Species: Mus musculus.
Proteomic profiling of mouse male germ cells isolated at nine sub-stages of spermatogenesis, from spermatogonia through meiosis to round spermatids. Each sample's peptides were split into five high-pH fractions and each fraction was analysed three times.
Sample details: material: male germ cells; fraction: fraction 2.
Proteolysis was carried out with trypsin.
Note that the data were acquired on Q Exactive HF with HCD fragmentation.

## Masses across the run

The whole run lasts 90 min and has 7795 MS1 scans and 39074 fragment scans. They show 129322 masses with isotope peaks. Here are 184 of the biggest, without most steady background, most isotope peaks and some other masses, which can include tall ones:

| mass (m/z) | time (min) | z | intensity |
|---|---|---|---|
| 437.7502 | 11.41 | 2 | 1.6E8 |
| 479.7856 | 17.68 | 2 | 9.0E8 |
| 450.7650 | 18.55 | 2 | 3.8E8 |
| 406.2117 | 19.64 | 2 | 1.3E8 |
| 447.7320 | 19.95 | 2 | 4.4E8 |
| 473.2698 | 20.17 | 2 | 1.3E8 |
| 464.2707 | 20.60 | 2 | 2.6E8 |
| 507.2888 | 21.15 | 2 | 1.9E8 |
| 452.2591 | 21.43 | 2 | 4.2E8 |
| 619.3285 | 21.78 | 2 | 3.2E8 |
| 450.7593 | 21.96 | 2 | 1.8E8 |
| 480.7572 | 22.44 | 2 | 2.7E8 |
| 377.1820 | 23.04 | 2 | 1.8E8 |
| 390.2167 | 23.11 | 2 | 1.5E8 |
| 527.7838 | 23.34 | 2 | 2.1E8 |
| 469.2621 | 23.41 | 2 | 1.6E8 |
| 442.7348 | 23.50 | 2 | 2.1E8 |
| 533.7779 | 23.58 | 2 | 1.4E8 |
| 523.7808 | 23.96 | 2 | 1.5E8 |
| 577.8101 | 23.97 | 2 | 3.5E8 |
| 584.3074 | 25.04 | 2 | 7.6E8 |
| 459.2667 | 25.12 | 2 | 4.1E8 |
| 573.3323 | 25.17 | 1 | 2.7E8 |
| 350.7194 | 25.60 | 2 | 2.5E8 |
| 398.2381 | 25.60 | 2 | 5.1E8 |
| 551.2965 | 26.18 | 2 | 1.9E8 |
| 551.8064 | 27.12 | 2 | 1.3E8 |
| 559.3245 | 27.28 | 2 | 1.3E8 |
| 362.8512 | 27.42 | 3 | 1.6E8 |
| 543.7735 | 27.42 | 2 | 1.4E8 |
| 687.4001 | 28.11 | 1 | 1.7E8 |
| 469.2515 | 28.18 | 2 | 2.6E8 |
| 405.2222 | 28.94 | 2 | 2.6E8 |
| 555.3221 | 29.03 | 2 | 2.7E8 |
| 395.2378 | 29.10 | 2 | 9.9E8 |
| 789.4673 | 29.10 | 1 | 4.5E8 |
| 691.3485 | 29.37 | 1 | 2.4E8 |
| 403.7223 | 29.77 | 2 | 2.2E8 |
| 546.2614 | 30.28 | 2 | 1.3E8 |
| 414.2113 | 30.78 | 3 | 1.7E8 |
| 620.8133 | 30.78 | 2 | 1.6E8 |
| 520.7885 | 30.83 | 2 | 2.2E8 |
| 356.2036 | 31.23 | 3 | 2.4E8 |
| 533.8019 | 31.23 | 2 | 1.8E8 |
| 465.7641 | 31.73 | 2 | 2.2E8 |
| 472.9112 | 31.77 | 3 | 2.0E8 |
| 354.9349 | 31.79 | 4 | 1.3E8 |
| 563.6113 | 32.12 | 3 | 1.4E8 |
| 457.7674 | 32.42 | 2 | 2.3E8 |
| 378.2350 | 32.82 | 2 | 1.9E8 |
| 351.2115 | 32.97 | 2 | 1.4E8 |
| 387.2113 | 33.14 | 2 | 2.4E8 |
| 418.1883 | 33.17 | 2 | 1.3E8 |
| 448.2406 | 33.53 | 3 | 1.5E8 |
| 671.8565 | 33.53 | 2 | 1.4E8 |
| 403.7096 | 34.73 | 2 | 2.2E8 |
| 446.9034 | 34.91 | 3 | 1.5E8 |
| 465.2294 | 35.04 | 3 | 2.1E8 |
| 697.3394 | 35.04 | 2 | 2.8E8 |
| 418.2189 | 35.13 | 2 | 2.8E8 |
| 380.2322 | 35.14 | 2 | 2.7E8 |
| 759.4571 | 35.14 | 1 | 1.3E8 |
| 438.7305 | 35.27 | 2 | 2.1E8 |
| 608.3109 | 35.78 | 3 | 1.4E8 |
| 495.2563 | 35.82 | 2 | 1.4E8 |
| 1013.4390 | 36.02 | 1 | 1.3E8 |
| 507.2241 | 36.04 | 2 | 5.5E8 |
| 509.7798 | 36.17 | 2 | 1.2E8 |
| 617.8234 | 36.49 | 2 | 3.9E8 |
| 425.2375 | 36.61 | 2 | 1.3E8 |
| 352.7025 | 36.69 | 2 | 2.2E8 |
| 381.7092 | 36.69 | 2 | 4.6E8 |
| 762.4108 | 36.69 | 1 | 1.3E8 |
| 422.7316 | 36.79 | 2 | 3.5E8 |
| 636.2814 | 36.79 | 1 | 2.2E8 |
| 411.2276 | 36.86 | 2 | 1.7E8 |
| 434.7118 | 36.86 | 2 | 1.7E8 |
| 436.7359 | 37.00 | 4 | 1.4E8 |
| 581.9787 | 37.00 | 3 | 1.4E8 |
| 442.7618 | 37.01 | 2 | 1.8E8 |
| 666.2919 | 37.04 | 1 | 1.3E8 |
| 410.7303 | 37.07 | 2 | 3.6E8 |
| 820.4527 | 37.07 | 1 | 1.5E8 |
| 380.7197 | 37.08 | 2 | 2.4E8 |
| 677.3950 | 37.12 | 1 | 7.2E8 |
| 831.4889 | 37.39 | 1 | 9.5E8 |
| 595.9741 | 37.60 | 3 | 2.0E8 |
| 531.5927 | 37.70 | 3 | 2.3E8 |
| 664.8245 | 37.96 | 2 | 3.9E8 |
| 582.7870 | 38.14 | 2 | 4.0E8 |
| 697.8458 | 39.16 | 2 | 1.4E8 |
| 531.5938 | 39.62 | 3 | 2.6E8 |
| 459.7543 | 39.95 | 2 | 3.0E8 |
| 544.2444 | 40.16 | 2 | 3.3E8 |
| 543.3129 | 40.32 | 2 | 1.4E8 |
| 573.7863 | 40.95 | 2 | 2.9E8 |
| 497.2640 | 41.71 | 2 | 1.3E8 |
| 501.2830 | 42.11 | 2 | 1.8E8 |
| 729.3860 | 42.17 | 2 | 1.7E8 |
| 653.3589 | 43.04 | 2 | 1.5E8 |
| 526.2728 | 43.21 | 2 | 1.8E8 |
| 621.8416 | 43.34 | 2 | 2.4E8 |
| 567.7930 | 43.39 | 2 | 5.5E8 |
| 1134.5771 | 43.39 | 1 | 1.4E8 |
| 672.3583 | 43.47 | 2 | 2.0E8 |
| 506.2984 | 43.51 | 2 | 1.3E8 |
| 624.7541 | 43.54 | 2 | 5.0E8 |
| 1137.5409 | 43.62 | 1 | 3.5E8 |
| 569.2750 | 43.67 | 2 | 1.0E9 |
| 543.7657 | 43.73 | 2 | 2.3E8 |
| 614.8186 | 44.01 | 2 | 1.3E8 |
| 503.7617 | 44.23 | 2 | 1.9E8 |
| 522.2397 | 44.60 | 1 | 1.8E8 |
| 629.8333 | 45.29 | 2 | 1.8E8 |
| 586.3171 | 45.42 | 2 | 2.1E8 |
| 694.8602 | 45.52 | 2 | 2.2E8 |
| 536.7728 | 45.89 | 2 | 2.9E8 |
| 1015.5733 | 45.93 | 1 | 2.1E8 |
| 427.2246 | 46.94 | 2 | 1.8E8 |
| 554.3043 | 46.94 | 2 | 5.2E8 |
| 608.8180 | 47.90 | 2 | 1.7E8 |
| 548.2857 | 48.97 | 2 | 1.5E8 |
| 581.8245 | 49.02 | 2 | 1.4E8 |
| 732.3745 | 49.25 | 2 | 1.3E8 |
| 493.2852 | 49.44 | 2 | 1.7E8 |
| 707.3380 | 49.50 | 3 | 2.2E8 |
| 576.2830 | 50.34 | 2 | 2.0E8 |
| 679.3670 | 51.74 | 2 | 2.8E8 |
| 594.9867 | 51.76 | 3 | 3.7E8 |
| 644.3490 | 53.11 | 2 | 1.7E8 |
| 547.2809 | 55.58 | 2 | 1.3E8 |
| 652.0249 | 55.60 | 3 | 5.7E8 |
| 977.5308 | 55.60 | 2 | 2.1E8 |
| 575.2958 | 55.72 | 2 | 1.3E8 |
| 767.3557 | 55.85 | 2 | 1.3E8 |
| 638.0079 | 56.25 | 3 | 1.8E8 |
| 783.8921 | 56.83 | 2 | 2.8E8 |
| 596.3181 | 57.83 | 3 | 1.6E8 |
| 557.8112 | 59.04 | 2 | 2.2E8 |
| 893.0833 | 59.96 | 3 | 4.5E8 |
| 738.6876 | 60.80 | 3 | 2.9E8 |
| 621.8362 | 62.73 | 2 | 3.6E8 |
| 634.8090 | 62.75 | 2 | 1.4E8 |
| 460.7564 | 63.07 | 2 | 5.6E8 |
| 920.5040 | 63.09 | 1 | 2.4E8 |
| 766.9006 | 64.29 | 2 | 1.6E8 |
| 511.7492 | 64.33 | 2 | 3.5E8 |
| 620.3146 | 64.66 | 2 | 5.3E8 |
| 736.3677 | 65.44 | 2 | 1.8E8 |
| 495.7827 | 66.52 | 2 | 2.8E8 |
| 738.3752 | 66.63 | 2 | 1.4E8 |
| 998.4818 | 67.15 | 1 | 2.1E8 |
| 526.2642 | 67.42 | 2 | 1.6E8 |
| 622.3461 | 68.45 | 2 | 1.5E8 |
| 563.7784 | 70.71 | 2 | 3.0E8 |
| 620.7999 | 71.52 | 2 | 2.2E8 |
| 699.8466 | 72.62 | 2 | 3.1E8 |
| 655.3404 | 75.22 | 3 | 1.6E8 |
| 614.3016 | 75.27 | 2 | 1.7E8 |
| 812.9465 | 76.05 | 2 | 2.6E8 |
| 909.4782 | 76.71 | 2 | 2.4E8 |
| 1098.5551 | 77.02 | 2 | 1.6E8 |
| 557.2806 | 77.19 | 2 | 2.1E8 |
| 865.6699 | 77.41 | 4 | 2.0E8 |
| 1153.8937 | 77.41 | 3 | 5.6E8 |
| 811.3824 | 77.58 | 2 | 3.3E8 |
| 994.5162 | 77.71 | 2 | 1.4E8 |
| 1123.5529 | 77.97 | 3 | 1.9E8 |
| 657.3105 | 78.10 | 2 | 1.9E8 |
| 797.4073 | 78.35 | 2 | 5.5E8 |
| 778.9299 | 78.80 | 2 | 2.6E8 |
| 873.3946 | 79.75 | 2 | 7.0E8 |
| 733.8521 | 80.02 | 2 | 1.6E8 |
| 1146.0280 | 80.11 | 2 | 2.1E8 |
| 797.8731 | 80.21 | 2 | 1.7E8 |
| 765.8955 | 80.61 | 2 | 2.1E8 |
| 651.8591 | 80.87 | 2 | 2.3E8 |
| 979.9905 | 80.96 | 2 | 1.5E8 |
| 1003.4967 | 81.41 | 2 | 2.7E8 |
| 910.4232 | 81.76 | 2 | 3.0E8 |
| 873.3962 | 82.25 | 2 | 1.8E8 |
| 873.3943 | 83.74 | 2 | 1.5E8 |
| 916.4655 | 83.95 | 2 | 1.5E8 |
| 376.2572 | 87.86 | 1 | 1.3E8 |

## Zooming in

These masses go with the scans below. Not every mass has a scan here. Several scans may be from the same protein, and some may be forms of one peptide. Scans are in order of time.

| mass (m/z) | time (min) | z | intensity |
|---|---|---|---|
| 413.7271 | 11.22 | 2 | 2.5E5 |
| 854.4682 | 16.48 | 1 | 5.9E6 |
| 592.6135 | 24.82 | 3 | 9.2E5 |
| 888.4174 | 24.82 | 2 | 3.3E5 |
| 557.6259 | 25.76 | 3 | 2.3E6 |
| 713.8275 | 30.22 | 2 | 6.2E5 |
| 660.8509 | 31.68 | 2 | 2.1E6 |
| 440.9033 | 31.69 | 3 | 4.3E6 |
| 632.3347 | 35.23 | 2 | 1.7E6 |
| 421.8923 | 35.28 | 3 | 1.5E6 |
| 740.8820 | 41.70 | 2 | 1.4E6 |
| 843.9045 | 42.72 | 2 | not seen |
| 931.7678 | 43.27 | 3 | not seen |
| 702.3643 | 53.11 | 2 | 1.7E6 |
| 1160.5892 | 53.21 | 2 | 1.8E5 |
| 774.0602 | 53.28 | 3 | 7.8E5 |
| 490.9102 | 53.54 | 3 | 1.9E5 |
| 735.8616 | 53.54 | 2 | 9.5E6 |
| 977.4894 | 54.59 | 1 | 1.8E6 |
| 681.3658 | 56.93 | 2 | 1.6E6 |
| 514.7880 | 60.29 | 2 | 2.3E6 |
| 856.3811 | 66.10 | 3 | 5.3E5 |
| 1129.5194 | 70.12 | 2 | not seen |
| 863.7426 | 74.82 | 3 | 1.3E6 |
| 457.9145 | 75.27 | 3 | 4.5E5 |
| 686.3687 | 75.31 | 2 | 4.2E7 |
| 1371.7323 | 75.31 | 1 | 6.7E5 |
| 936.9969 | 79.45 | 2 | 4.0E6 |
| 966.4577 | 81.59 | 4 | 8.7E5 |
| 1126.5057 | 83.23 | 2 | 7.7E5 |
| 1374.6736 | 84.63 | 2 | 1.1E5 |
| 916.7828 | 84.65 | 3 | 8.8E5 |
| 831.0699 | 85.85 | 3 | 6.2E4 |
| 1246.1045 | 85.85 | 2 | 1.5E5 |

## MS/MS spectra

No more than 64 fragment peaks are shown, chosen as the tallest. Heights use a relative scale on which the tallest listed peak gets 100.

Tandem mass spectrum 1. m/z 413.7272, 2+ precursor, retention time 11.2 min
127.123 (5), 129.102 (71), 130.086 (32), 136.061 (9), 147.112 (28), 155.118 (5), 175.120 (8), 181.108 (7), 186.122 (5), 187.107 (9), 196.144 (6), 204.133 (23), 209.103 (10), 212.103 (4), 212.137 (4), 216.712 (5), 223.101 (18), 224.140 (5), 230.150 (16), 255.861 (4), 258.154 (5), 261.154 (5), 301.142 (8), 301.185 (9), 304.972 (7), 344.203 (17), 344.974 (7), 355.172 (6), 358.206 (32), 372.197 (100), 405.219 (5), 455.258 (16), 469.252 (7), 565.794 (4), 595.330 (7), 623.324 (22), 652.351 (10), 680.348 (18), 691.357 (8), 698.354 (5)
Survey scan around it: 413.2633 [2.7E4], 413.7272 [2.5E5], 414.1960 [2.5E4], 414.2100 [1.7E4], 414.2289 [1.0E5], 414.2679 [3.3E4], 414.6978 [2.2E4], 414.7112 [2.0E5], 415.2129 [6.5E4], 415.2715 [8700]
Marked peaks:
- 147.112: y1 +K
- 204.133: y2 +G
- 261.154: y3 +G
- 358.206: y4 +P
- 455.258: y5 +P
- 258.154: b2 +RT
- 372.197: b3 +N
- 469.252: b4 +P
- 623.324: b6 +PG
- 680.348: b7 +G
- 129.102: y1-H2O
- 130.086: y1-NH3
- 186.122: y2-H2O
- 187.107: y2-NH3
- 355.172: b3-NH3
- 344.203: a3
- 595.330: a6
- 652.351: a7
- 405.219: prec-NH3²⁺
- 212.103: internal NP
ID: RTNPPGGK, 0.99

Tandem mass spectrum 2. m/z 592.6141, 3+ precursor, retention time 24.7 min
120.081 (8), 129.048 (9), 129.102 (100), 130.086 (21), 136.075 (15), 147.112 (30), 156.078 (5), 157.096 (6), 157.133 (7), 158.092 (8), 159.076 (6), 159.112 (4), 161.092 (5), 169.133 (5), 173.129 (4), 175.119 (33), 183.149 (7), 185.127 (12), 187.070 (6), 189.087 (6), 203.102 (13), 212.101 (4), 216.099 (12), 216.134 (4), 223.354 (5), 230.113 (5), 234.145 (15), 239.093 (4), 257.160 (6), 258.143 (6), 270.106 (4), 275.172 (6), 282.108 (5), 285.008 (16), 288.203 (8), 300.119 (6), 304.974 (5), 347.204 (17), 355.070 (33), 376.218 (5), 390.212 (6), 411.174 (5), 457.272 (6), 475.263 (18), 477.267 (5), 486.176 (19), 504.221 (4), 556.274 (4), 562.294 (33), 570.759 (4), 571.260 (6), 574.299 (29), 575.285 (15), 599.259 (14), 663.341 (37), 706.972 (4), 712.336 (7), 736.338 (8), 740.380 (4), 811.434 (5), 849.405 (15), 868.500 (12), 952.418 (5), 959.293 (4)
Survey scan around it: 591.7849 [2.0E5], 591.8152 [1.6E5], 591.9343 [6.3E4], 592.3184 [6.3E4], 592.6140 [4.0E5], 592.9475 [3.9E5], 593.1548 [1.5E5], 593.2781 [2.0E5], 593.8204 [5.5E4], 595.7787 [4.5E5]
Marked peaks:
- 175.119: y1 +R
- 347.204: y3 +TA
- 475.263: y4 +Q
- 562.294: y5 +S
- 663.341: y6 +T
- 849.405: y8 +GE
- 189.087: b2 +ST
- 486.176: b4 +C(+57.02)H
- 599.259: b5 +I
- 712.336: b6 +L
- 158.092: y1-NH3
- 161.092: a2
- 216.099: internal GGT
ID: STC(+57.02)HILGGTGETSQTAR, 0.99

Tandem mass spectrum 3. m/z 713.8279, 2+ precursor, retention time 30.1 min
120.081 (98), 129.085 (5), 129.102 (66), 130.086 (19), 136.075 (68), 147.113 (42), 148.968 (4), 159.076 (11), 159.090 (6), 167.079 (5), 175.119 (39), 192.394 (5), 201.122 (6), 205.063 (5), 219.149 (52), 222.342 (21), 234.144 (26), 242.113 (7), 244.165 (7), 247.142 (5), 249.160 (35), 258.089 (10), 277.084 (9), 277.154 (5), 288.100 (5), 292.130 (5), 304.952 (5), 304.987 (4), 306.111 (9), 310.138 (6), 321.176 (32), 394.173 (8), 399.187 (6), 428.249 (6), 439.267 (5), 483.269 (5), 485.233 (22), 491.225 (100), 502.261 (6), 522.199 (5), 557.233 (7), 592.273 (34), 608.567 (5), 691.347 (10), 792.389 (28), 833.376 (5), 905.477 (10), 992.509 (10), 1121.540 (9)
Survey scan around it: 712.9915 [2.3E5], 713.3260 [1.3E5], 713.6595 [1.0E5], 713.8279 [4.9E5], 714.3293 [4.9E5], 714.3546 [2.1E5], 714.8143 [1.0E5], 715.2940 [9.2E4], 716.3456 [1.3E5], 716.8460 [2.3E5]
Marked peaks:
- 147.113: y1 +K
- 234.144: y2 +S
- 394.173: y3 +C(+57.02)
- 491.225: y4 +P
- 592.273: y5 +T
- 691.347: y6 +V
- 792.389: y7 +T
- 905.477: y8 +L
- 992.509: y9 +S
- 1121.540: y10 +E
- 159.076: b2 +TG
- 306.111: b3 +M(+15.99)
- 129.102: y1-H2O
- 130.086: y1-NH3
- 242.113: b3-CH4SO
- 288.100: b3-H2O
ID: TGM(+15.99)ESLTVTPC(+57.02)SK, 0.99

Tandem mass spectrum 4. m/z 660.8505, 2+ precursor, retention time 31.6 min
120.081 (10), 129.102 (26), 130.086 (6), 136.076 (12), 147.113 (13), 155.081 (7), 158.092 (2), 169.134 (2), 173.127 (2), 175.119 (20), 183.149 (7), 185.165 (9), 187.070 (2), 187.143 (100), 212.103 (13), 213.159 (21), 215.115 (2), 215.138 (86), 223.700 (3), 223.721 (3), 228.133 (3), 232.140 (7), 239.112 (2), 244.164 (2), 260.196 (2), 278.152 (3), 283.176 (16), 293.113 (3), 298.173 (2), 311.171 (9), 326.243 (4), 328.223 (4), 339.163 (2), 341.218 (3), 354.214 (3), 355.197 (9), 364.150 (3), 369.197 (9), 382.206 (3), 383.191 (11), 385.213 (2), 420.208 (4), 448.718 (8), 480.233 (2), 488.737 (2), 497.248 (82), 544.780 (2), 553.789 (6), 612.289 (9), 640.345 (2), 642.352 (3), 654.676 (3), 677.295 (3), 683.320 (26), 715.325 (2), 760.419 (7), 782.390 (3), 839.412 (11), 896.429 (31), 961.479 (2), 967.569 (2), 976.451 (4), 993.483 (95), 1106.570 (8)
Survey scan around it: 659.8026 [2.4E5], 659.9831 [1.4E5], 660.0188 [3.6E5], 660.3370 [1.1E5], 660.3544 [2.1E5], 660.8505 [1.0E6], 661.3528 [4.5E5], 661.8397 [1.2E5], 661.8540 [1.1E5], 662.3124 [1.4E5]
Marked peaks:
- 175.119: y1 +R
- 232.140: y2 +G
- 369.197: y3 +H
- 612.289: y5 +DQ
- 683.320: y6 +A
- 782.390: y7 +V
- 839.412: y8 +G
- 420.208: y8²⁺
- 896.429: y9 +G
- 448.718: y9²⁺
- 993.483: y10 +P
- 497.248: y10²⁺
- 1106.570: y11 +L
- 553.789: y11²⁺
- 215.138: b2 +TI
- 328.223: b3 +L
- 158.092: y1-NH3
- 215.115: y2-NH3
- 480.233: y4-NH3
- 976.451: y10-NH3
- 488.737: y10-NH3²⁺
- 544.780: y11-H2O²⁺
- 187.143: a2
- 155.081: internal PG
- 187.070: internal AD
- 212.103: internal PGG
- 228.133: internal GVA
- 311.171: internal PGGV
- 382.206: internal PGGVA
ID: TILPGGVADQHGR, 0.99

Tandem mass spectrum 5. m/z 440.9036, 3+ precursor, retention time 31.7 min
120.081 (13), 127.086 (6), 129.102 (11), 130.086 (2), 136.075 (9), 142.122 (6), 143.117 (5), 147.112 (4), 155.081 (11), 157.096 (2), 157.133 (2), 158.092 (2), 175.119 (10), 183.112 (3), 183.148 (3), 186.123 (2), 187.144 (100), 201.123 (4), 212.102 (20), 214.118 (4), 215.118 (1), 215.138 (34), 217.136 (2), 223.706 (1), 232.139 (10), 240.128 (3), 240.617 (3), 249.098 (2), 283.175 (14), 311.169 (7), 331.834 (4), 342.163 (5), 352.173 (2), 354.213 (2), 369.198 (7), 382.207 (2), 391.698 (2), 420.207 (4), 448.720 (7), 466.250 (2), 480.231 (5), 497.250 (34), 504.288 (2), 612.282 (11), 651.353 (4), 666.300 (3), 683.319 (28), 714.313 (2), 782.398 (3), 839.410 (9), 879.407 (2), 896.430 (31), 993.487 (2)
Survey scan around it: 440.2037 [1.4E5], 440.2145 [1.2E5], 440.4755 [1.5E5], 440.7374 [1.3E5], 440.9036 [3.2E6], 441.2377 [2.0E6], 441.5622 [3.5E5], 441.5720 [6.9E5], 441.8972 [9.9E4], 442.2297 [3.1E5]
The same neutral mass as scan 4, at another charge and at about the same time. The peaks in common include that scan's y3, y5, y6, y8, y8²⁺, y9, y9²⁺ and y10.
Marked peaks:
- 175.119: y1 +R
- 232.139: y2 +G
- 369.198: y3 +H
- 612.282: y5 +DQ
- 683.319: y6 +A
- 342.163: y6²⁺
- 391.698: y7²⁺ +V
- 839.410: y8 +G
- 420.207: y8²⁺
- 896.430: y9 +G
- 448.720: y9²⁺
- 993.487: y10 +P
- 331.834: y10³⁺
- 215.138: b2 +TI
- 158.092: y1-NH3
- 352.173: y3-NH3
- 480.231: y4-NH3
- 240.617: y4-NH3²⁺
- 666.300: y6-NH3
- 879.407: y9-NH3
- 187.144: a2
- 127.086: internal PG-CO
- 129.102: internal GV-CO
- 155.081: internal PG
- 157.096: internal GV
- 212.102: internal PGG
- 214.118: internal GGV
- 311.169: internal PGGV
- 382.207: internal PGGVA
ID: TILPGGVADQHGR, 0.99

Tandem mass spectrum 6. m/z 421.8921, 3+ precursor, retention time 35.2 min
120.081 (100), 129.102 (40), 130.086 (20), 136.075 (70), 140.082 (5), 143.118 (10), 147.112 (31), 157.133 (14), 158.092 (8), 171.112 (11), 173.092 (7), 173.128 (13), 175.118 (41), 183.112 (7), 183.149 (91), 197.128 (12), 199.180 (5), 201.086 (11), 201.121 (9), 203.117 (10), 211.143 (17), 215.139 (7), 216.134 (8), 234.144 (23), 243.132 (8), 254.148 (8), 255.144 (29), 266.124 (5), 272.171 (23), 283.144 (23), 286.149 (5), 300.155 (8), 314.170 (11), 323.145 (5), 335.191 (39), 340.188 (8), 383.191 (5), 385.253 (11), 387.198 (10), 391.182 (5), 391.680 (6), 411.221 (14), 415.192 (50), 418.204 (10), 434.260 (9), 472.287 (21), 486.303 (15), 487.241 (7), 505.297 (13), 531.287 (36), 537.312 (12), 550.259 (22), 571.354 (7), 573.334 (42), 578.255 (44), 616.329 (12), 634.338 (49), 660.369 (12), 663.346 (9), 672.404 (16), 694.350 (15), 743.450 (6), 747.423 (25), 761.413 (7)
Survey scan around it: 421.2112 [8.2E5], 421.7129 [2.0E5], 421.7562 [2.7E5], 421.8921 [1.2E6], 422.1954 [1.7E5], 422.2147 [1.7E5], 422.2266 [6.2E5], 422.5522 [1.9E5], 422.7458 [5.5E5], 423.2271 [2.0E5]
Marked peaks:
- 175.118: y1 +R
- 272.171: y2 +P
- 385.253: y3 +L
- 486.303: y4 +T
- 573.334: y5 +S
- 286.149: b2 +RE
- 415.192: b3 +E
- 578.255: b4 +Y
- 158.092: y1-NH3
- 255.144: y2-NH3
- 387.198: a3
- 550.259: a4
- 136.075: immonium Y
ID: REEYISTLPR, 0.99

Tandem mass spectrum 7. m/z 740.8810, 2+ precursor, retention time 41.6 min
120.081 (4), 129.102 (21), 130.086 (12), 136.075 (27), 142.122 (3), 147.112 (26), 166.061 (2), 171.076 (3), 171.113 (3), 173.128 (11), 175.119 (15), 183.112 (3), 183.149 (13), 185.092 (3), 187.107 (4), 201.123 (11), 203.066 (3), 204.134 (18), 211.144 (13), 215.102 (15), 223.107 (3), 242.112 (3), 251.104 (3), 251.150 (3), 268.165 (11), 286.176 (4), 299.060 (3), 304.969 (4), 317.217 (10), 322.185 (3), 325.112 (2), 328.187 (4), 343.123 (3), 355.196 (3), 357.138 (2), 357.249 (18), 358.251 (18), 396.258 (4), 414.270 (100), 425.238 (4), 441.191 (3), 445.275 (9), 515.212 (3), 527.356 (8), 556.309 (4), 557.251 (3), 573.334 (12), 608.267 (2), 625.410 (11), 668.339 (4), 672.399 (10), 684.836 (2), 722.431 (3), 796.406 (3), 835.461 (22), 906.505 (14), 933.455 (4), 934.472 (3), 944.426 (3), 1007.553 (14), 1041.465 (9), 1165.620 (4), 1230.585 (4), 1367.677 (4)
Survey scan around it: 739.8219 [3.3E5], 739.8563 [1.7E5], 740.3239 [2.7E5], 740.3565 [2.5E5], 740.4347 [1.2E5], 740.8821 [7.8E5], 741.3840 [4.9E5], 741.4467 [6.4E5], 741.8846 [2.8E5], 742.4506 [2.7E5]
Marked peaks:
- 147.112: y1 +K
- 317.217: y3 +AV
- 445.275: y4 +Q
- 573.334: y5 +Q
- 672.399: y6 +V
- 835.461: y7 +Y
- 906.505: y8 +A
- 1007.553: y9 +T
- 1165.620: y11 +GT
- 1367.677: y13 +SD
- 201.123: b2 +LS
- 129.102: y1-H2O
- 130.086: y1-NH3
- 556.309: y5-NH3
- 183.112: b2-H2O
- 557.251: b6-H2O
- 173.128: a2
- 136.075: immonium Y
ID: LSDGTTAYVQQAVK, 0.99

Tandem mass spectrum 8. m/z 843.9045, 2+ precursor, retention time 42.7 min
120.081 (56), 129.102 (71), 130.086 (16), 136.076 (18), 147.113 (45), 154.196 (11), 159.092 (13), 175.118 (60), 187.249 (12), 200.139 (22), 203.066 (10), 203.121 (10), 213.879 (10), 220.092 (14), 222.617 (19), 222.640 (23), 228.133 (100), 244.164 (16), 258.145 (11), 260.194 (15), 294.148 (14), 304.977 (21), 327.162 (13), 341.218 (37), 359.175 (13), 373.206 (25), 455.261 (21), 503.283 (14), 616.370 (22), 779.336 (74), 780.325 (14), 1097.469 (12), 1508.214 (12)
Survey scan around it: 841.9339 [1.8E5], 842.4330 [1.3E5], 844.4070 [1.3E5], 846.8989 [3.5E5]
Marked peaks: none
ID: no peptide assigned

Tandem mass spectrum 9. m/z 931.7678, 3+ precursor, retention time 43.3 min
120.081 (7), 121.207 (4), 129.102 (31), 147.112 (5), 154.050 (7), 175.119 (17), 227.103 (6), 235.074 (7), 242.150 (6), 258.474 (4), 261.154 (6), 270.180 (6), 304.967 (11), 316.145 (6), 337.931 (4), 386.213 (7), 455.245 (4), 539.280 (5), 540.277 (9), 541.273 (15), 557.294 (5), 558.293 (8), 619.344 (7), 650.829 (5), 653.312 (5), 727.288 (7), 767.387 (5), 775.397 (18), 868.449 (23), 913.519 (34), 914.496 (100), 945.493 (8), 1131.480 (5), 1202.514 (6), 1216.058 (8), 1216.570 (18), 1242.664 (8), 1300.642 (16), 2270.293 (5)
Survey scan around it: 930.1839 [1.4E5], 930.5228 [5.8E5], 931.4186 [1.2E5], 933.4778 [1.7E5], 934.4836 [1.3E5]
Marked peaks:
- 175.119: y1 +R
- 386.213: y3 +PN
- 775.397: y7
- 945.493: y9 +GI
- 1300.642: y12 +PEE
- 650.829: y12²⁺
- 1216.058: y24²⁺
- 235.074: b2 +SM(+15.99)
- 1202.514: b12
- 653.312: b7-H2O
- 1131.480: b23-H2O²⁺
- 120.081: immonium F
- 1216.570: y24²⁺ 13C
ID: SM(+15.99)KPPGGESSDLFGSPEEGISSSKPNR, 0.90

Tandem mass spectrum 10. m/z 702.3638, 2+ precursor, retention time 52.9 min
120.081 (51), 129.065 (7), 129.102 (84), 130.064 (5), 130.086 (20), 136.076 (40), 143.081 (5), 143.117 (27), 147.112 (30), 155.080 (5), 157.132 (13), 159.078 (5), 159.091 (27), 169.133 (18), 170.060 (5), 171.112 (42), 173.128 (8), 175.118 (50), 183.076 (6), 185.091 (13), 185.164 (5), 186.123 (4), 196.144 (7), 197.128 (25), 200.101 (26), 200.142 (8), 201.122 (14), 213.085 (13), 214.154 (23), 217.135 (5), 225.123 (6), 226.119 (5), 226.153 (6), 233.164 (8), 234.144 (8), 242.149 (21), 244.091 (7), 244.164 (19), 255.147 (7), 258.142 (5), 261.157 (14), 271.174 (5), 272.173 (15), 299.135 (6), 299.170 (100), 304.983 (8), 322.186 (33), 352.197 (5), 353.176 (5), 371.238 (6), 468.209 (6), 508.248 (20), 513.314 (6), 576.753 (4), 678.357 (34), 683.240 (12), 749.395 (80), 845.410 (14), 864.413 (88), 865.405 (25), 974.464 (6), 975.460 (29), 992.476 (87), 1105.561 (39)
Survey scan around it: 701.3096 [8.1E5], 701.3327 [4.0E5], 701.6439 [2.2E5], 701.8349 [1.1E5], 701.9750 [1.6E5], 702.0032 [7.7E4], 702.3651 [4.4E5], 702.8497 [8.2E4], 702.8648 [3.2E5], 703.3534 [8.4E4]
Marked peaks:
- 175.118: y1 +R
- 322.186: y2 +F
- 508.248: y4 +GE
- 678.357: y6 +GL
- 749.395: y7 +A
- 864.413: y8 +N(+0.98)
- 992.476: y9 +Q
- 1105.561: y10 +I
- 171.112: b2 +VA
- 299.170: b3 +Q
- 974.464: y9-H2O
- 975.460: y9-NH3
- 143.117: a2
- 271.174: a3
- 129.065: internal AG
- 200.101: internal AQ
- 214.154: internal QI-CO
- 242.149: internal QI
- 244.091: internal QN(+0.98)
- 120.081: immonium F
ID: VAQIQN(+0.98)AGLGEFR, 0.99

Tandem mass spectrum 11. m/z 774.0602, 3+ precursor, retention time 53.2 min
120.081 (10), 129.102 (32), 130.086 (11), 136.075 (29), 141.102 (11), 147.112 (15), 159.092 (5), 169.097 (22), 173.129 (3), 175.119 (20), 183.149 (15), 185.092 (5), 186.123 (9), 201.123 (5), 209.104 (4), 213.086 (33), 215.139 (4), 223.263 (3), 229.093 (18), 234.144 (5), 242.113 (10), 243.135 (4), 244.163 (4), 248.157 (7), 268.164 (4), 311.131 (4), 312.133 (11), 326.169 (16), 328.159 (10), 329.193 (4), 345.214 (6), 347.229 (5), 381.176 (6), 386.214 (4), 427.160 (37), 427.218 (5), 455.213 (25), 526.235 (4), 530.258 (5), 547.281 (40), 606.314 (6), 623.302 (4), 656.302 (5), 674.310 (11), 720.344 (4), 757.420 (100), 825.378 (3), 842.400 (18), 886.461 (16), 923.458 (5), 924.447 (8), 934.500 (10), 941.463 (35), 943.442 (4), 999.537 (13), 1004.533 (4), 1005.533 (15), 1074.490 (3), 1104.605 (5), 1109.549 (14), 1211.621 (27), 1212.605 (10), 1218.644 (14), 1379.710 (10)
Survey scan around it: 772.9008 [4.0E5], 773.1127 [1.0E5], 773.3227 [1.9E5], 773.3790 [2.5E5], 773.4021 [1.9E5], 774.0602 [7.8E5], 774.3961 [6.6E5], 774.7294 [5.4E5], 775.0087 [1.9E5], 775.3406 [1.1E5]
Marked peaks:
- 175.119: y1 +R
- 547.281: y5
- 757.420: y7 +PI
- 886.461: y8 +E
- 999.537: y9 +L
- 1211.621: y11 +PD
- 606.314: y11²⁺
- 1379.710: y13 +PA
- 674.310: b6
- 842.400: b8 +PA
- 941.463: b9 +V
- 1109.549: b11 +PA
- 530.258: y5-NH3
- 656.302: b6-H2O
- 825.378: b8-NH3
- 923.458: b9-H2O
- 924.447: b9-NH3
- 141.102: internal PA-CO
- 169.097: internal PA
- 185.092: internal PS
- 213.086: internal PD
- 268.164: internal PAV
- 326.169: internal PDL
- 381.176: internal PAPD
- 455.213: internal PDLE
- 623.302: internal PAPDLE
ID: KDNSQTPAVPAPDLEPIPSTSR, 0.90

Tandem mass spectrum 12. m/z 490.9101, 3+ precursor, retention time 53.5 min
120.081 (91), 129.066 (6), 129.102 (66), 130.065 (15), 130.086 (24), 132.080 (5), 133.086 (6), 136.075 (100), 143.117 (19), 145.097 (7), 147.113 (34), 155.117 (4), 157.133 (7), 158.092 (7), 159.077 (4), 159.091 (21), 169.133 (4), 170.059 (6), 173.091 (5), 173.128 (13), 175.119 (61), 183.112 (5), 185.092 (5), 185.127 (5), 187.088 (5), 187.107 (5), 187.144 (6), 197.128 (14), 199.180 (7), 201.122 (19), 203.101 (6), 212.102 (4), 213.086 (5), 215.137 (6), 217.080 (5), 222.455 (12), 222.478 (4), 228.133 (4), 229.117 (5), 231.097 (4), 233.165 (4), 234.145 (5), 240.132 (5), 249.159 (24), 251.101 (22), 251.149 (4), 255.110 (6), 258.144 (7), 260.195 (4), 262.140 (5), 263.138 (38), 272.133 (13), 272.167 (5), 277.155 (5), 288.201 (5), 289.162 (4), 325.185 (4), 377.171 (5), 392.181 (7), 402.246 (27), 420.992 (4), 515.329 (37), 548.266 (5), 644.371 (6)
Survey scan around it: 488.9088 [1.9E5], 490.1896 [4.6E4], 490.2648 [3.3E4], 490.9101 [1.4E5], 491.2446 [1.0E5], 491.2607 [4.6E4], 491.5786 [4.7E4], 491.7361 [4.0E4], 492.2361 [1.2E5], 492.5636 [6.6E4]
Marked peaks:
- 175.119: y1 +R
- 289.162: y2 +N
- 402.246: y3 +L
- 515.329: y4 +I
- 644.371: y5 +E
- 277.155: b2 +YI
- 392.181: b3 +D
- 158.092: y1-NH3
- 272.133: y2-NH3
- 249.159: a2
- 136.075: immonium Y
ID: YIDYGNTEILNR, 0.99

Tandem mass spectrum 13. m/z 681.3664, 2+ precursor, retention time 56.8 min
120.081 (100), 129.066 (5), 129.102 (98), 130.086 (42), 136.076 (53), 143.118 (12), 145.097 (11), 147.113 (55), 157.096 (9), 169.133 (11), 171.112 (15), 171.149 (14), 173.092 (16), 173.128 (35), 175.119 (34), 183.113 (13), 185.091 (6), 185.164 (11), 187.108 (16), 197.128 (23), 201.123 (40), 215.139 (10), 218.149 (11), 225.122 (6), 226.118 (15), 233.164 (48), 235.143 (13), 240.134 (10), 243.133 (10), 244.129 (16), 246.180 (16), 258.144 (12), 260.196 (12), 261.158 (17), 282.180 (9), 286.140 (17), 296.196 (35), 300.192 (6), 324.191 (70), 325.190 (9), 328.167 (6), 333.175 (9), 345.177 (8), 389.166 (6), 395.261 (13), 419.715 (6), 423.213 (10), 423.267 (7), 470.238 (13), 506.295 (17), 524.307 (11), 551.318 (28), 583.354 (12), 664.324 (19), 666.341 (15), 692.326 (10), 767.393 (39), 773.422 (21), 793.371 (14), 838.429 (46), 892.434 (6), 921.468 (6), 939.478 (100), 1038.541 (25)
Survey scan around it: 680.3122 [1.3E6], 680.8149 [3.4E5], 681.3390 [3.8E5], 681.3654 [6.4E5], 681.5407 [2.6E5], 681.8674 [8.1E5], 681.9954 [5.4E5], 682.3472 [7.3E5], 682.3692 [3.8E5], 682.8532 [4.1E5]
Marked peaks:
- 147.113: y1 +K
- 551.318: y4 +KFE
- 666.341: y5 +D
- 767.393: y6 +T
- 838.429: y7 +A
- 419.715: y7²⁺
- 939.478: y8 +T
- 470.238: y8²⁺
- 1038.541: y9 +V
- 225.122: b2 +(-17.03)-QL
- 324.191: b3 +V
- 524.307: b5 +VT
- 129.102: y1-H2O
- 130.086: y1-NH3
- 258.144: y2-H2O
- 921.468: y8-H2O
- 506.295: b5-H2O
- 197.128: a2
- 296.196: a3
- 145.097: internal TA-CO
- 173.092: internal TA
- 173.128: internal VT-CO
- 183.113: internal VT-H2O
- 201.123: internal VT
- 244.129: internal DK
- 282.180: internal VVT-H2O
- 300.192: internal VVT
- 345.177: internal TDK
- 389.166: internal TATD
- 120.081: immonium F
ID: (-17.03)-QLVVTATDKFEK, 0.99

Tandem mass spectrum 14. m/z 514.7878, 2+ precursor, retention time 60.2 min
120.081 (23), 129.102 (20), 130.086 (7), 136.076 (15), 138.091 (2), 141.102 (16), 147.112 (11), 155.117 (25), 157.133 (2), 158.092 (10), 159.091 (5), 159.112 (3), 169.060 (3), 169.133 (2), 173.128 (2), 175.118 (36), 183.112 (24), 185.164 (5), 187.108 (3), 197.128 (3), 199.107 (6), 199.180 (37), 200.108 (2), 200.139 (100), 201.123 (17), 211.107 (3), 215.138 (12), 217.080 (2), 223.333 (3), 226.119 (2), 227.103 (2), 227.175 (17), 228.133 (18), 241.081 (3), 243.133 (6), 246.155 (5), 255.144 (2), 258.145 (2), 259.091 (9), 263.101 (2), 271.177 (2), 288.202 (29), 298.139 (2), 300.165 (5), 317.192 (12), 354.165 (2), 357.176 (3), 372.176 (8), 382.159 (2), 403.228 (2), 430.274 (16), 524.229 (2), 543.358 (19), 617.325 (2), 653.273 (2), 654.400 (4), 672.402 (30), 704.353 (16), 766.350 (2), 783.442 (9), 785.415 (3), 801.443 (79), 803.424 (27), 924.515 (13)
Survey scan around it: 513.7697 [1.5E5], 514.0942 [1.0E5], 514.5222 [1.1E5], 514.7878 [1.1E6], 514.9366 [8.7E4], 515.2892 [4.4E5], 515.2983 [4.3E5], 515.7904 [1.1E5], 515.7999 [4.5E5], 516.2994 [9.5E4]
Marked peaks:
- 175.118: y1 +R
- 246.155: y2 +A
- 317.192: y3 +A
- 430.274: y4 +L
- 543.358: y5 +I
- 672.402: y6 +E
- 801.443: y7 +E
- 228.133: b2 +NI
- 357.176: b3 +E
- 158.092: y1-NH3
- 300.165: y3-NH3
- 211.107: b2-NH3
- 200.139: a2
- 199.180: internal IL-CO
- 215.138: internal IE-CO
- 227.175: internal IL
- 241.081: internal EE-H2O
- 243.133: internal IE
- 259.091: internal EE
- 354.165: internal IEE-H2O
- 372.176: internal IEE
ID: NIEEILAAR, 0.99

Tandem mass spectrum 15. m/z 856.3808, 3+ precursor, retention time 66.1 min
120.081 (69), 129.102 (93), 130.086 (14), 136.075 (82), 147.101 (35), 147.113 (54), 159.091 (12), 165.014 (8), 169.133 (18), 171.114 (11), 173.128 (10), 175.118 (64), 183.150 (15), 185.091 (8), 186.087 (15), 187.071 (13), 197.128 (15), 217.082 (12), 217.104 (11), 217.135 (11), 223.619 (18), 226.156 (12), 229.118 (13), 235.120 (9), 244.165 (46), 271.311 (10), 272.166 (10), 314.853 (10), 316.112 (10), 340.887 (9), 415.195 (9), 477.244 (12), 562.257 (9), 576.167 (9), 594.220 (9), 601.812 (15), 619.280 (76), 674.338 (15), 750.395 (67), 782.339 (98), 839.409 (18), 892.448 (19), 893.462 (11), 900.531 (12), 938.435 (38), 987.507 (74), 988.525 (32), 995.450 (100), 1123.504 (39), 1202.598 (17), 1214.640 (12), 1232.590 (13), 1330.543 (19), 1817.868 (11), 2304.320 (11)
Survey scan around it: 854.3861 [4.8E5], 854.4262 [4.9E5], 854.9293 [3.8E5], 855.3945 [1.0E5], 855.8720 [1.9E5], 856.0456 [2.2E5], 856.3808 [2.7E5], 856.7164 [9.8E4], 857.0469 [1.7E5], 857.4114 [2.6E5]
Marked peaks:
- 175.118: y1 +R
- 562.257: y6
- 619.280: y7 +G
- 782.339: y8 +Y
- 938.435: y10 +GV
- 995.450: y11 +G
- 1123.504: y12 +Q
- 229.118: b2 +LD
- 1330.543: b11
- 477.244: internal PHLE
- 136.075: immonium Y
ID: LDMM(+15.99)PHLETDMIQGGVYGSGGGER via the M+1 peak, 0.40; LDMMPHLETDM(+15.99)IQGGVYGSGGGER via the M+1 peak, 0.25; LDM(+15.99)MPHLETDMIQGGVYGSGGGER via the M+1 peak, 0.20
Too few site-determining ions to place the modification firmly.

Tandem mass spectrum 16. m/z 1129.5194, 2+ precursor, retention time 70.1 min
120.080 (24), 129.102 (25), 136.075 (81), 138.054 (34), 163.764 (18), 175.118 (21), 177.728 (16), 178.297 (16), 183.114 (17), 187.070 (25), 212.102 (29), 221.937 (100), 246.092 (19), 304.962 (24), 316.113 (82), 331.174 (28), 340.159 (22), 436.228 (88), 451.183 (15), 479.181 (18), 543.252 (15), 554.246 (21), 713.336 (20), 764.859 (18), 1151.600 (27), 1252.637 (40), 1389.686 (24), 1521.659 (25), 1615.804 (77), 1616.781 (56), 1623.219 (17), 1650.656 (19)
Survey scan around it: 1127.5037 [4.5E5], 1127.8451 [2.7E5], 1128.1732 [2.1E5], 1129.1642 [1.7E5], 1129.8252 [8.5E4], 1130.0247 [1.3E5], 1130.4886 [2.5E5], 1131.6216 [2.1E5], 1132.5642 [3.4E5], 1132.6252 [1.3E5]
Marked peaks:
- 175.118: y1 +R
- 436.228: y4 +FGG
- 1151.600: y11
- 1252.637: y12 +T
- 1389.686: y13 +H
- 1615.804: y15 +PE
- 187.070: b2 +AD
- 316.113: b3 +E
- 479.181: b4 +Y
- 451.183: a4
- 120.080: immonium F
- 136.075: immonium Y
ID: ADEYYPEHTSVLSTIDFGGR via the M+1 peak, 0.90

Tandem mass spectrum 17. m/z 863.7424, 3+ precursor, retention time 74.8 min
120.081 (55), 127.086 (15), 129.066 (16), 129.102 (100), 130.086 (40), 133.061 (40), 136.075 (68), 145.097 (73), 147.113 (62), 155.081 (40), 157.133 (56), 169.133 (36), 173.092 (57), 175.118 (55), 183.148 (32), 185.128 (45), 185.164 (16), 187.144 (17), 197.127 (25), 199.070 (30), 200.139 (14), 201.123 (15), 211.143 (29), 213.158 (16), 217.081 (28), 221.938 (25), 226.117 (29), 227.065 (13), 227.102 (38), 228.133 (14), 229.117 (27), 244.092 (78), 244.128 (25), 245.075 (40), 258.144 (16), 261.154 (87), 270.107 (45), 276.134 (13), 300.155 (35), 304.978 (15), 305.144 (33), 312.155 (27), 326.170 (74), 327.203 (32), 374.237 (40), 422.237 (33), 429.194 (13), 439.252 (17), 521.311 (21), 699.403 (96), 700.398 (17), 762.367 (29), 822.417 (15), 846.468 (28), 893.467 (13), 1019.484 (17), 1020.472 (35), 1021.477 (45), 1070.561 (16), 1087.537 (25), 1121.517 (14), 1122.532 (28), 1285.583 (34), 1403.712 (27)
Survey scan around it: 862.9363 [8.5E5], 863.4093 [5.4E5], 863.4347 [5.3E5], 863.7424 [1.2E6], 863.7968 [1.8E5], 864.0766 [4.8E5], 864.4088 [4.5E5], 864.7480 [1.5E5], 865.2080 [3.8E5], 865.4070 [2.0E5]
Marked peaks:
- 147.113: y1 +K
- 261.154: y2 +N
- 374.237: y3 +I
- 699.403: y6 +PEV
- 846.468: y7 +F
- 1070.561: y9 +SH
- 1403.712: y12 +SFV
- 173.092: b2 +AT
- 129.102: y1-H2O
- 130.086: y1-NH3
- 244.128: y2-NH3
- 155.081: b2-H2O
- 270.107: b3-H2O
- 145.097: a2
- 326.170: internal PEV
- 327.203: internal VIN
- 439.252: internal PEVI
- 120.081: immonium F
ID: ATDQSDSETLHSFVSHFPEVINK via the M+1 peak, 0.90

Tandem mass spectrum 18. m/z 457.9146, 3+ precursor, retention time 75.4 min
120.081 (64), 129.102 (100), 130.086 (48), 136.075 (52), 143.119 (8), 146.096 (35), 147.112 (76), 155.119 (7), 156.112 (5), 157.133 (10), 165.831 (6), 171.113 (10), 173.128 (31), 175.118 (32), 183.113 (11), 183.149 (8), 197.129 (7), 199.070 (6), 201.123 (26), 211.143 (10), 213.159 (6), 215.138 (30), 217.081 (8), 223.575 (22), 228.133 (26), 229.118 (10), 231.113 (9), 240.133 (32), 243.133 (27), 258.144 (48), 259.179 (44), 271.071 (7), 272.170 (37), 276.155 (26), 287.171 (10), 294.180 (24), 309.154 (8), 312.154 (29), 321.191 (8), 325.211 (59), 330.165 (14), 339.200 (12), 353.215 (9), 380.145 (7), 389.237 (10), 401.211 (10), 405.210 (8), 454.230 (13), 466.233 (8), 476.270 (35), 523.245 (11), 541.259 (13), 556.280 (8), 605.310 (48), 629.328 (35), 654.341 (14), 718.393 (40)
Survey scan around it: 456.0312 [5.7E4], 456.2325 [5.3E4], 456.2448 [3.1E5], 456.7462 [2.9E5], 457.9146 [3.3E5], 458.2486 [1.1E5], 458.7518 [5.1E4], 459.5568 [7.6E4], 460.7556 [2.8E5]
Marked peaks:
- 147.112: y1 +K
- 276.155: y2 +E
- 389.237: y3 +L
- 476.270: y4 +S
- 605.310: y5 +E
- 718.393: y6 +L
- 240.133: b2 +(-17.03)-QK
- 339.200: b3 +V
- 454.230: b4 +D
- 541.259: b5 +S
- 654.341: b6 +L
- 129.102: y1-H2O
- 130.086: y1-NH3
- 258.144: y2-H2O
- 321.191: b3-H2O
- 523.245: b5-H2O
- 312.154: internal LES-H2O
- 330.165: internal LES
ID: (-17.03)-QKVDSLLESLEK, 0.99

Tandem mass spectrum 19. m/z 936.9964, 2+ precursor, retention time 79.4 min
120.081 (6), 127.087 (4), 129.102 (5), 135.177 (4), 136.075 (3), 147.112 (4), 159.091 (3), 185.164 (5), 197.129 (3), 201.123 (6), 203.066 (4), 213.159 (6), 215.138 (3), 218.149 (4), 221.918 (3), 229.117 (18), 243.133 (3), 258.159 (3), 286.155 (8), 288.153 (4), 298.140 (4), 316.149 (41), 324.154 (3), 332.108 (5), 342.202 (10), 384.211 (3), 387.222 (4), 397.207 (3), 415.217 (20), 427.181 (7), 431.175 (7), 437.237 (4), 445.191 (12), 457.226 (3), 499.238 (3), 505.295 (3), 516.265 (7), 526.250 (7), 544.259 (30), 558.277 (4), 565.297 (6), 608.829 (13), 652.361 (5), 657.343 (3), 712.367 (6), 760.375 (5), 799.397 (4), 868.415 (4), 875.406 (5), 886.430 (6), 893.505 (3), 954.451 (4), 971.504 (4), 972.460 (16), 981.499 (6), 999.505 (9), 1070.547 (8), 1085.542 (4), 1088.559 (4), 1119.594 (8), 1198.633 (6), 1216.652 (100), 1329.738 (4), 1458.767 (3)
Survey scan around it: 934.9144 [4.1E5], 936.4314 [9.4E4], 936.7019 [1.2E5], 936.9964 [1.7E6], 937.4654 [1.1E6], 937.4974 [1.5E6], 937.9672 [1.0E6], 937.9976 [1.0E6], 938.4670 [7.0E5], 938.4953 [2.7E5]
Marked peaks:
- 147.112: y1 +K
- 218.149: y2 +A
- 505.295: y5 +SSI
- 652.361: y6 +F
- 893.505: y8 +LQ
- 1119.594: y10 +PE
- 1216.652: y11 +P
- 608.829: y11²⁺
- 1329.738: y12 +I
- 1458.767: y13 +E
- 203.066: b2 +SD
- 316.149: b3 +I
- 415.217: b4 +V
- 544.259: b5 +E
- 657.343: b6 +I
- 129.102: y1-H2O
- 201.123: y2-NH3
- 1198.633: y11-H2O
- 298.140: b3-H2O
- 397.207: b4-H2O
- 526.250: b5-H2O
- 288.153: a3
- 387.222: a4
- 516.265: a5
- 185.164: internal IV-CO
- 213.159: internal IV
- 215.138: internal EI-CO
- 229.117: internal DI
- 243.133: internal EI
- 324.154: internal PPE
- 342.202: internal IVE
- 437.237: internal EIPP
- 457.226: internal DIVE
- 565.297: internal PPELQ
- 712.367: internal PPELQF
- 120.081: immonium F
ID: SDIVEIPPELQFSSIAK, 0.99

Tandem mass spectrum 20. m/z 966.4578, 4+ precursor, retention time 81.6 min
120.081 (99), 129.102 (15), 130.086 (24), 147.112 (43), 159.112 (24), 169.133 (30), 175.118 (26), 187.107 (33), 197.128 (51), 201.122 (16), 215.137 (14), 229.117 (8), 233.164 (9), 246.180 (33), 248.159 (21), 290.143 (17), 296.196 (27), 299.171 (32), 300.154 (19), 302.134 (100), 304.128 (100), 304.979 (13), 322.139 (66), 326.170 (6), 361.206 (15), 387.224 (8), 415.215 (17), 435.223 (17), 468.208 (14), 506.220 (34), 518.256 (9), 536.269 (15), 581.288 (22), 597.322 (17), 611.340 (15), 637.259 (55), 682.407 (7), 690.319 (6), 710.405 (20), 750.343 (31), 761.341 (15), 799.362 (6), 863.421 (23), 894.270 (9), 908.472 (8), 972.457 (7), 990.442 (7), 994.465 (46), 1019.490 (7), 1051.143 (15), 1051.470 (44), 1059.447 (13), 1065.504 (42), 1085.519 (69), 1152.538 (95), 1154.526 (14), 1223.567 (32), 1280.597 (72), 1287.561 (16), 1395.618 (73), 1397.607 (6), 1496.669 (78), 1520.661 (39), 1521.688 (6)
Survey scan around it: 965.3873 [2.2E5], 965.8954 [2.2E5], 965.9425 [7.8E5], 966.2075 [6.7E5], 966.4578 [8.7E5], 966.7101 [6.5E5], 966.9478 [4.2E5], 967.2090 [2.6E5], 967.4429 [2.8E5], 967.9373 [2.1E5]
Marked peaks:
- 147.112: y1 +K
- 248.159: y2 +T
- 1085.519: y11
- 990.442: y19²⁺
- 1051.143: y30³⁺
- 187.107: b2 +SV
- 302.134: b3 +D
- 415.215: b4 +L
- 611.340: b6 +PV
- 710.405: b7 +V
- 129.102: y1-H2O
- 130.086: y1-NH3
- 1520.661: y15-NH3
- 159.112: a2
- 387.224: a4
- 682.407: a7
- 296.196: internal PVV
- 300.154: internal GEL
- 326.170: internal DLP
- 468.208: internal PPSGE
- 581.288: internal PPSGEL
- 1051.470: y30³⁺ 13C
ID: SVDLPVVPPSGELMSMEIDLVDEDAHPSAAHTASDTK via the M+2 peak, 0.90

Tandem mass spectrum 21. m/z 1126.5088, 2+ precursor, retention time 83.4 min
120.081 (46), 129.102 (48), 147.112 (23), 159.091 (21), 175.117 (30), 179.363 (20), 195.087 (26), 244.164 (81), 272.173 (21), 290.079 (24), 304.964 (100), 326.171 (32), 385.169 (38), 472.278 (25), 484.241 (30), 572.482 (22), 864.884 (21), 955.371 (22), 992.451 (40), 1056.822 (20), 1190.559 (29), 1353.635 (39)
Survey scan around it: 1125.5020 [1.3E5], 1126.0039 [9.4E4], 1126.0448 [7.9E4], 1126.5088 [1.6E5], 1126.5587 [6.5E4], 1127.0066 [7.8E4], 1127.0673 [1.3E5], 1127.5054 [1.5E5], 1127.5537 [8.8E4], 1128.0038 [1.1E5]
Marked peaks: none
ID: no confident match

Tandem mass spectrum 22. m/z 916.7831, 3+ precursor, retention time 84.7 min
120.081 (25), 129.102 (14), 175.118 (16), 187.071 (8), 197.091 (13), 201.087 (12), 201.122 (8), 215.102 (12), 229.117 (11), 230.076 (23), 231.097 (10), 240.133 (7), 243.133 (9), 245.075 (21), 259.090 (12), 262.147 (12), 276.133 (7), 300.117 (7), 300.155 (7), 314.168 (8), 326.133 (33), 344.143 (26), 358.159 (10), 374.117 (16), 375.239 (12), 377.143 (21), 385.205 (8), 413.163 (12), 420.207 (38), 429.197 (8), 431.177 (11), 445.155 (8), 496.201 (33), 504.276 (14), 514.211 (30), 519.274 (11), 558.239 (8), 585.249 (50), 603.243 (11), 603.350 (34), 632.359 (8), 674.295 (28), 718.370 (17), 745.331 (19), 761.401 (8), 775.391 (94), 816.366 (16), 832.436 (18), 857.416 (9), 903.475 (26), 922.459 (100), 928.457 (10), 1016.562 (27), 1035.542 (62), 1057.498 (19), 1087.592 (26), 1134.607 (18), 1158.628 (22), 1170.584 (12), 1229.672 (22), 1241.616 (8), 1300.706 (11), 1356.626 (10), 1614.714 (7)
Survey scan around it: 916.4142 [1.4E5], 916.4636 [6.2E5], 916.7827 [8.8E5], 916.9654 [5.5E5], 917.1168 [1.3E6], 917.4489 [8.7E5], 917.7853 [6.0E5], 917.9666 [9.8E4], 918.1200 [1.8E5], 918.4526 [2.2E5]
Marked peaks:
- 175.118: y1 +R
- 262.147: y2 +S
- 504.276: y4 +EL
- 718.370: y6 +DV
- 775.391: y7 +G
- 922.459: y8 +F
- 1035.542: y9 +L
- 1134.607: y10 +V
- 857.416: b7
- 928.457: b8 +A
- 1057.498: b9 +E
- 1170.584: b10 +L
- 1241.616: b11 +A
- 240.133: b2-H2O
- 420.207: b7-H2O²⁺
- 187.071: internal AD
- 201.087: internal EA
- 201.122: internal LS
- 215.102: internal DV
- 229.117: internal DL
- 231.097: internal EE-CO
- 243.133: internal LE
- 245.075: internal ED
- 259.090: internal EE
- 300.155: internal LAD
- 314.168: internal LEA
- 326.133: internal DVE-H2O
- 344.143: internal DVE
- 358.159: internal LED
- 374.117: internal DEE
- 385.205: internal AELA
- 429.197: internal DLEA
- 445.155: internal ADEE
- 120.081: immonium F
ID: EKLEDLEAELADEEVLFGDVELSR, 0.98

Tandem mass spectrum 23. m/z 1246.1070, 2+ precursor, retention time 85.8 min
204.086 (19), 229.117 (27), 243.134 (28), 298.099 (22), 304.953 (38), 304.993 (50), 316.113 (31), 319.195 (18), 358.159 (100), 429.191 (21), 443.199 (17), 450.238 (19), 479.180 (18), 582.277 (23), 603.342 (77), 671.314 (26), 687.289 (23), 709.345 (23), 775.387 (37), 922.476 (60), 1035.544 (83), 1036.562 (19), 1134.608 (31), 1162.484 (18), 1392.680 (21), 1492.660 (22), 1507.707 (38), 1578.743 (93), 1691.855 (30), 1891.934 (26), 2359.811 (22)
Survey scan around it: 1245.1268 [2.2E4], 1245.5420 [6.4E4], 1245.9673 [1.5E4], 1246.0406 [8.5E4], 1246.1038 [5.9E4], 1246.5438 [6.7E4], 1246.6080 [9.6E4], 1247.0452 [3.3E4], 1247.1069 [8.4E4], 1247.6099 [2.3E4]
Compared with scan 22, the neutral mass is about 257.13 Da lighter. The peaks in common include scan 22's y7, y8, y9 and y10. Moved by the same mass: that scan's b8 to 671.314 (b6 here).
Marked peaks:
- 603.342: y5
- 775.387: y7 +GD
- 922.476: y8 +F
- 1035.544: y9 +L
- 1134.608: y10 +V
- 1392.680: y12 +EE
- 1507.707: y13 +D
- 1578.743: y14 +A
- 1691.855: y15 +L
- 1891.934: y17 +AE
- 243.134: b2 +LE
- 358.159: b3 +D
- 671.314: b6 +LEA
- 582.277: b5-H2O
- 229.117: internal DL
- 316.113: internal ADE
ID: LEDLEAELADEEVLFGDVELSR, 0.99

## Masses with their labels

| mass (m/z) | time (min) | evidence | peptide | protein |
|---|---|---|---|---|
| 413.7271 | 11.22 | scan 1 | RTNPPGGK | Jpt2 |
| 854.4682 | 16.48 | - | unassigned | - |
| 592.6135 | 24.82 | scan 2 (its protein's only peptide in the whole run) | STC(+57.02)HILGGTGETSQTAR | Iho1 (rests on one peptide) |
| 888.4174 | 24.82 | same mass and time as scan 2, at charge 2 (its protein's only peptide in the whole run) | STC(+57.02)HILGGTGETSQTAR | Iho1 (rests on one peptide) |
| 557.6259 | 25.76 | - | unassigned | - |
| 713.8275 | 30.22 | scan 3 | TGM(+15.99)ESLTVTPC(+57.02)SK | Pre-mRNA-splicing factor ATP-dependent RNA helicase DHX16 (Q80TX4) |
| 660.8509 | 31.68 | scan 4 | TILPGGVADQHGR | Mpdz |
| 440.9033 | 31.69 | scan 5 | TILPGGVADQHGR | Mpdz |
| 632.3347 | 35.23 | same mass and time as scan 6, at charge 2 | REEYISTLPR | Arhgap5 |
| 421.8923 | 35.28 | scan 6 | REEYISTLPR | Arhgap5 |
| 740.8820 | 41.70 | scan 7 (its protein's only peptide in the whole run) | LSDGTTAYVQQAVK | Znf76 (rests on one peptide) |
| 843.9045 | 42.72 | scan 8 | unassigned | - |
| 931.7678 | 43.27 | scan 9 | SM(+15.99)KPPGGESSDLFGSPEEGISSSKPNR | Jpt2 |
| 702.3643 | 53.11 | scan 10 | VAQIQN(+0.98)AGLGEFR | Isy1 |
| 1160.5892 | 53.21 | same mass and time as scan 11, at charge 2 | KDNSQTPAVPAPDLEPIPSTSR | Mpdz |
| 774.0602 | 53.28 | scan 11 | KDNSQTPAVPAPDLEPIPSTSR | Mpdz |
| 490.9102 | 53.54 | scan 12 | YIDYGNTEILNR | Stk31 |
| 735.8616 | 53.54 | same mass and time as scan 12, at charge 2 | YIDYGNTEILNR | Stk31 |
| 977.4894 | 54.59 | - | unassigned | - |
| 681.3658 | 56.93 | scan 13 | (-17.03)-QLVVTATDKFEK | Arhgap5 |
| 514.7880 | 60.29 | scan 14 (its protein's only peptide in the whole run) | NIEEILAAR | Dnlz (rests on one peptide) |
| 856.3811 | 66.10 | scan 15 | LDMM(+15.99)PHLETDMIQGGVYGSGGGER via the M+1 peak (site uncertain) | Akap8l |
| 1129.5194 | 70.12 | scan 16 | ADEYYPEHTSVLSTIDFGGR via the M+1 peak | Arhgap5 |
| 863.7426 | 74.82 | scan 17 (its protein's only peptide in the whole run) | ATDQSDSETLHSFVSHFPEVINK via the M+1 peak | Iho1 (rests on one peptide) |
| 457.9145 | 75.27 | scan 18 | (-17.03)-QKVDSLLESLEK | Hnrnpc |
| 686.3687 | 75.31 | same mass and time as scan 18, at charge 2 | (-17.03)-QKVDSLLESLEK | Hnrnpc |
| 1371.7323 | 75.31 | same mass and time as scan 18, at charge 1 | (-17.03)-QKVDSLLESLEK | Hnrnpc |
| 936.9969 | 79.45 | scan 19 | SDIVEIPPELQFSSIAK | Stk31 |
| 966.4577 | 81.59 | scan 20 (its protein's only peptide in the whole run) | SVDLPVVPPSGELMSMEIDLVDEDAHPSAAHTASDTK via the M+2 peak | Swt1 (rests on one peptide) |
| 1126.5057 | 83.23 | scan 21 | unassigned | - |
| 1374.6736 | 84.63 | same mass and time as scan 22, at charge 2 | EKLEDLEAELADEEVLFGDVELSR | Pre-mRNA-splicing factor ATP-dependent RNA helicase DHX16 (Q80TX4) |
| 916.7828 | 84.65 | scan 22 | EKLEDLEAELADEEVLFGDVELSR | Pre-mRNA-splicing factor ATP-dependent RNA helicase DHX16 (Q80TX4) |
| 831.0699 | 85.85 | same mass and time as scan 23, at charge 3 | LEDLEAELADEEVLFGDVELSR | Pre-mRNA-splicing factor ATP-dependent RNA helicase DHX16 (Q80TX4) |
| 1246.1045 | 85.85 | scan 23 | LEDLEAELADEEVLFGDVELSR | Pre-mRNA-splicing factor ATP-dependent RNA helicase DHX16 (Q80TX4) |

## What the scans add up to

- Scans 1 and 9: 2 peptides of Jupiter microtubule associated homolog 2 (Jpt2, Q6PGH2). These scans cover residues 16-42 and 60-67 of its 190 residues.
- Scans 2 and 17: 2 peptides of Interactor of HORMAD1 protein 1 (Iho1, Q6PDM4). These scans cover residues 125-147 and 497-513 of its 574 residues.
- Scans 3, 22 and 23: 3 peptides of Pre-mRNA-splicing factor ATP-dependent RNA helicase DHX16 (mKIAA0577, Q80TX4). These scans cover residues 246-269 and 681-693 of its 1018 residues.
- Scans 4, 5 and 11: 2 peptides of Multiple PDZ domain protein (Mpdz, Q8VBX6). These scans cover residues 284-296 and 1570-1591 of its 2055 residues.
- Scans 6, 13 and 16: 3 peptides of Rho GTPase-activating protein 5 (Arhgap5, P97393). These scans cover residues 46-65, 267-278 and 335-344 of its 1503 residues.
- Scans 12 and 19: 2 peptides of Serine/threonine-protein kinase 31 (Stk31, Q99MW1). These scans cover residues 113-141 of its 1018 residues.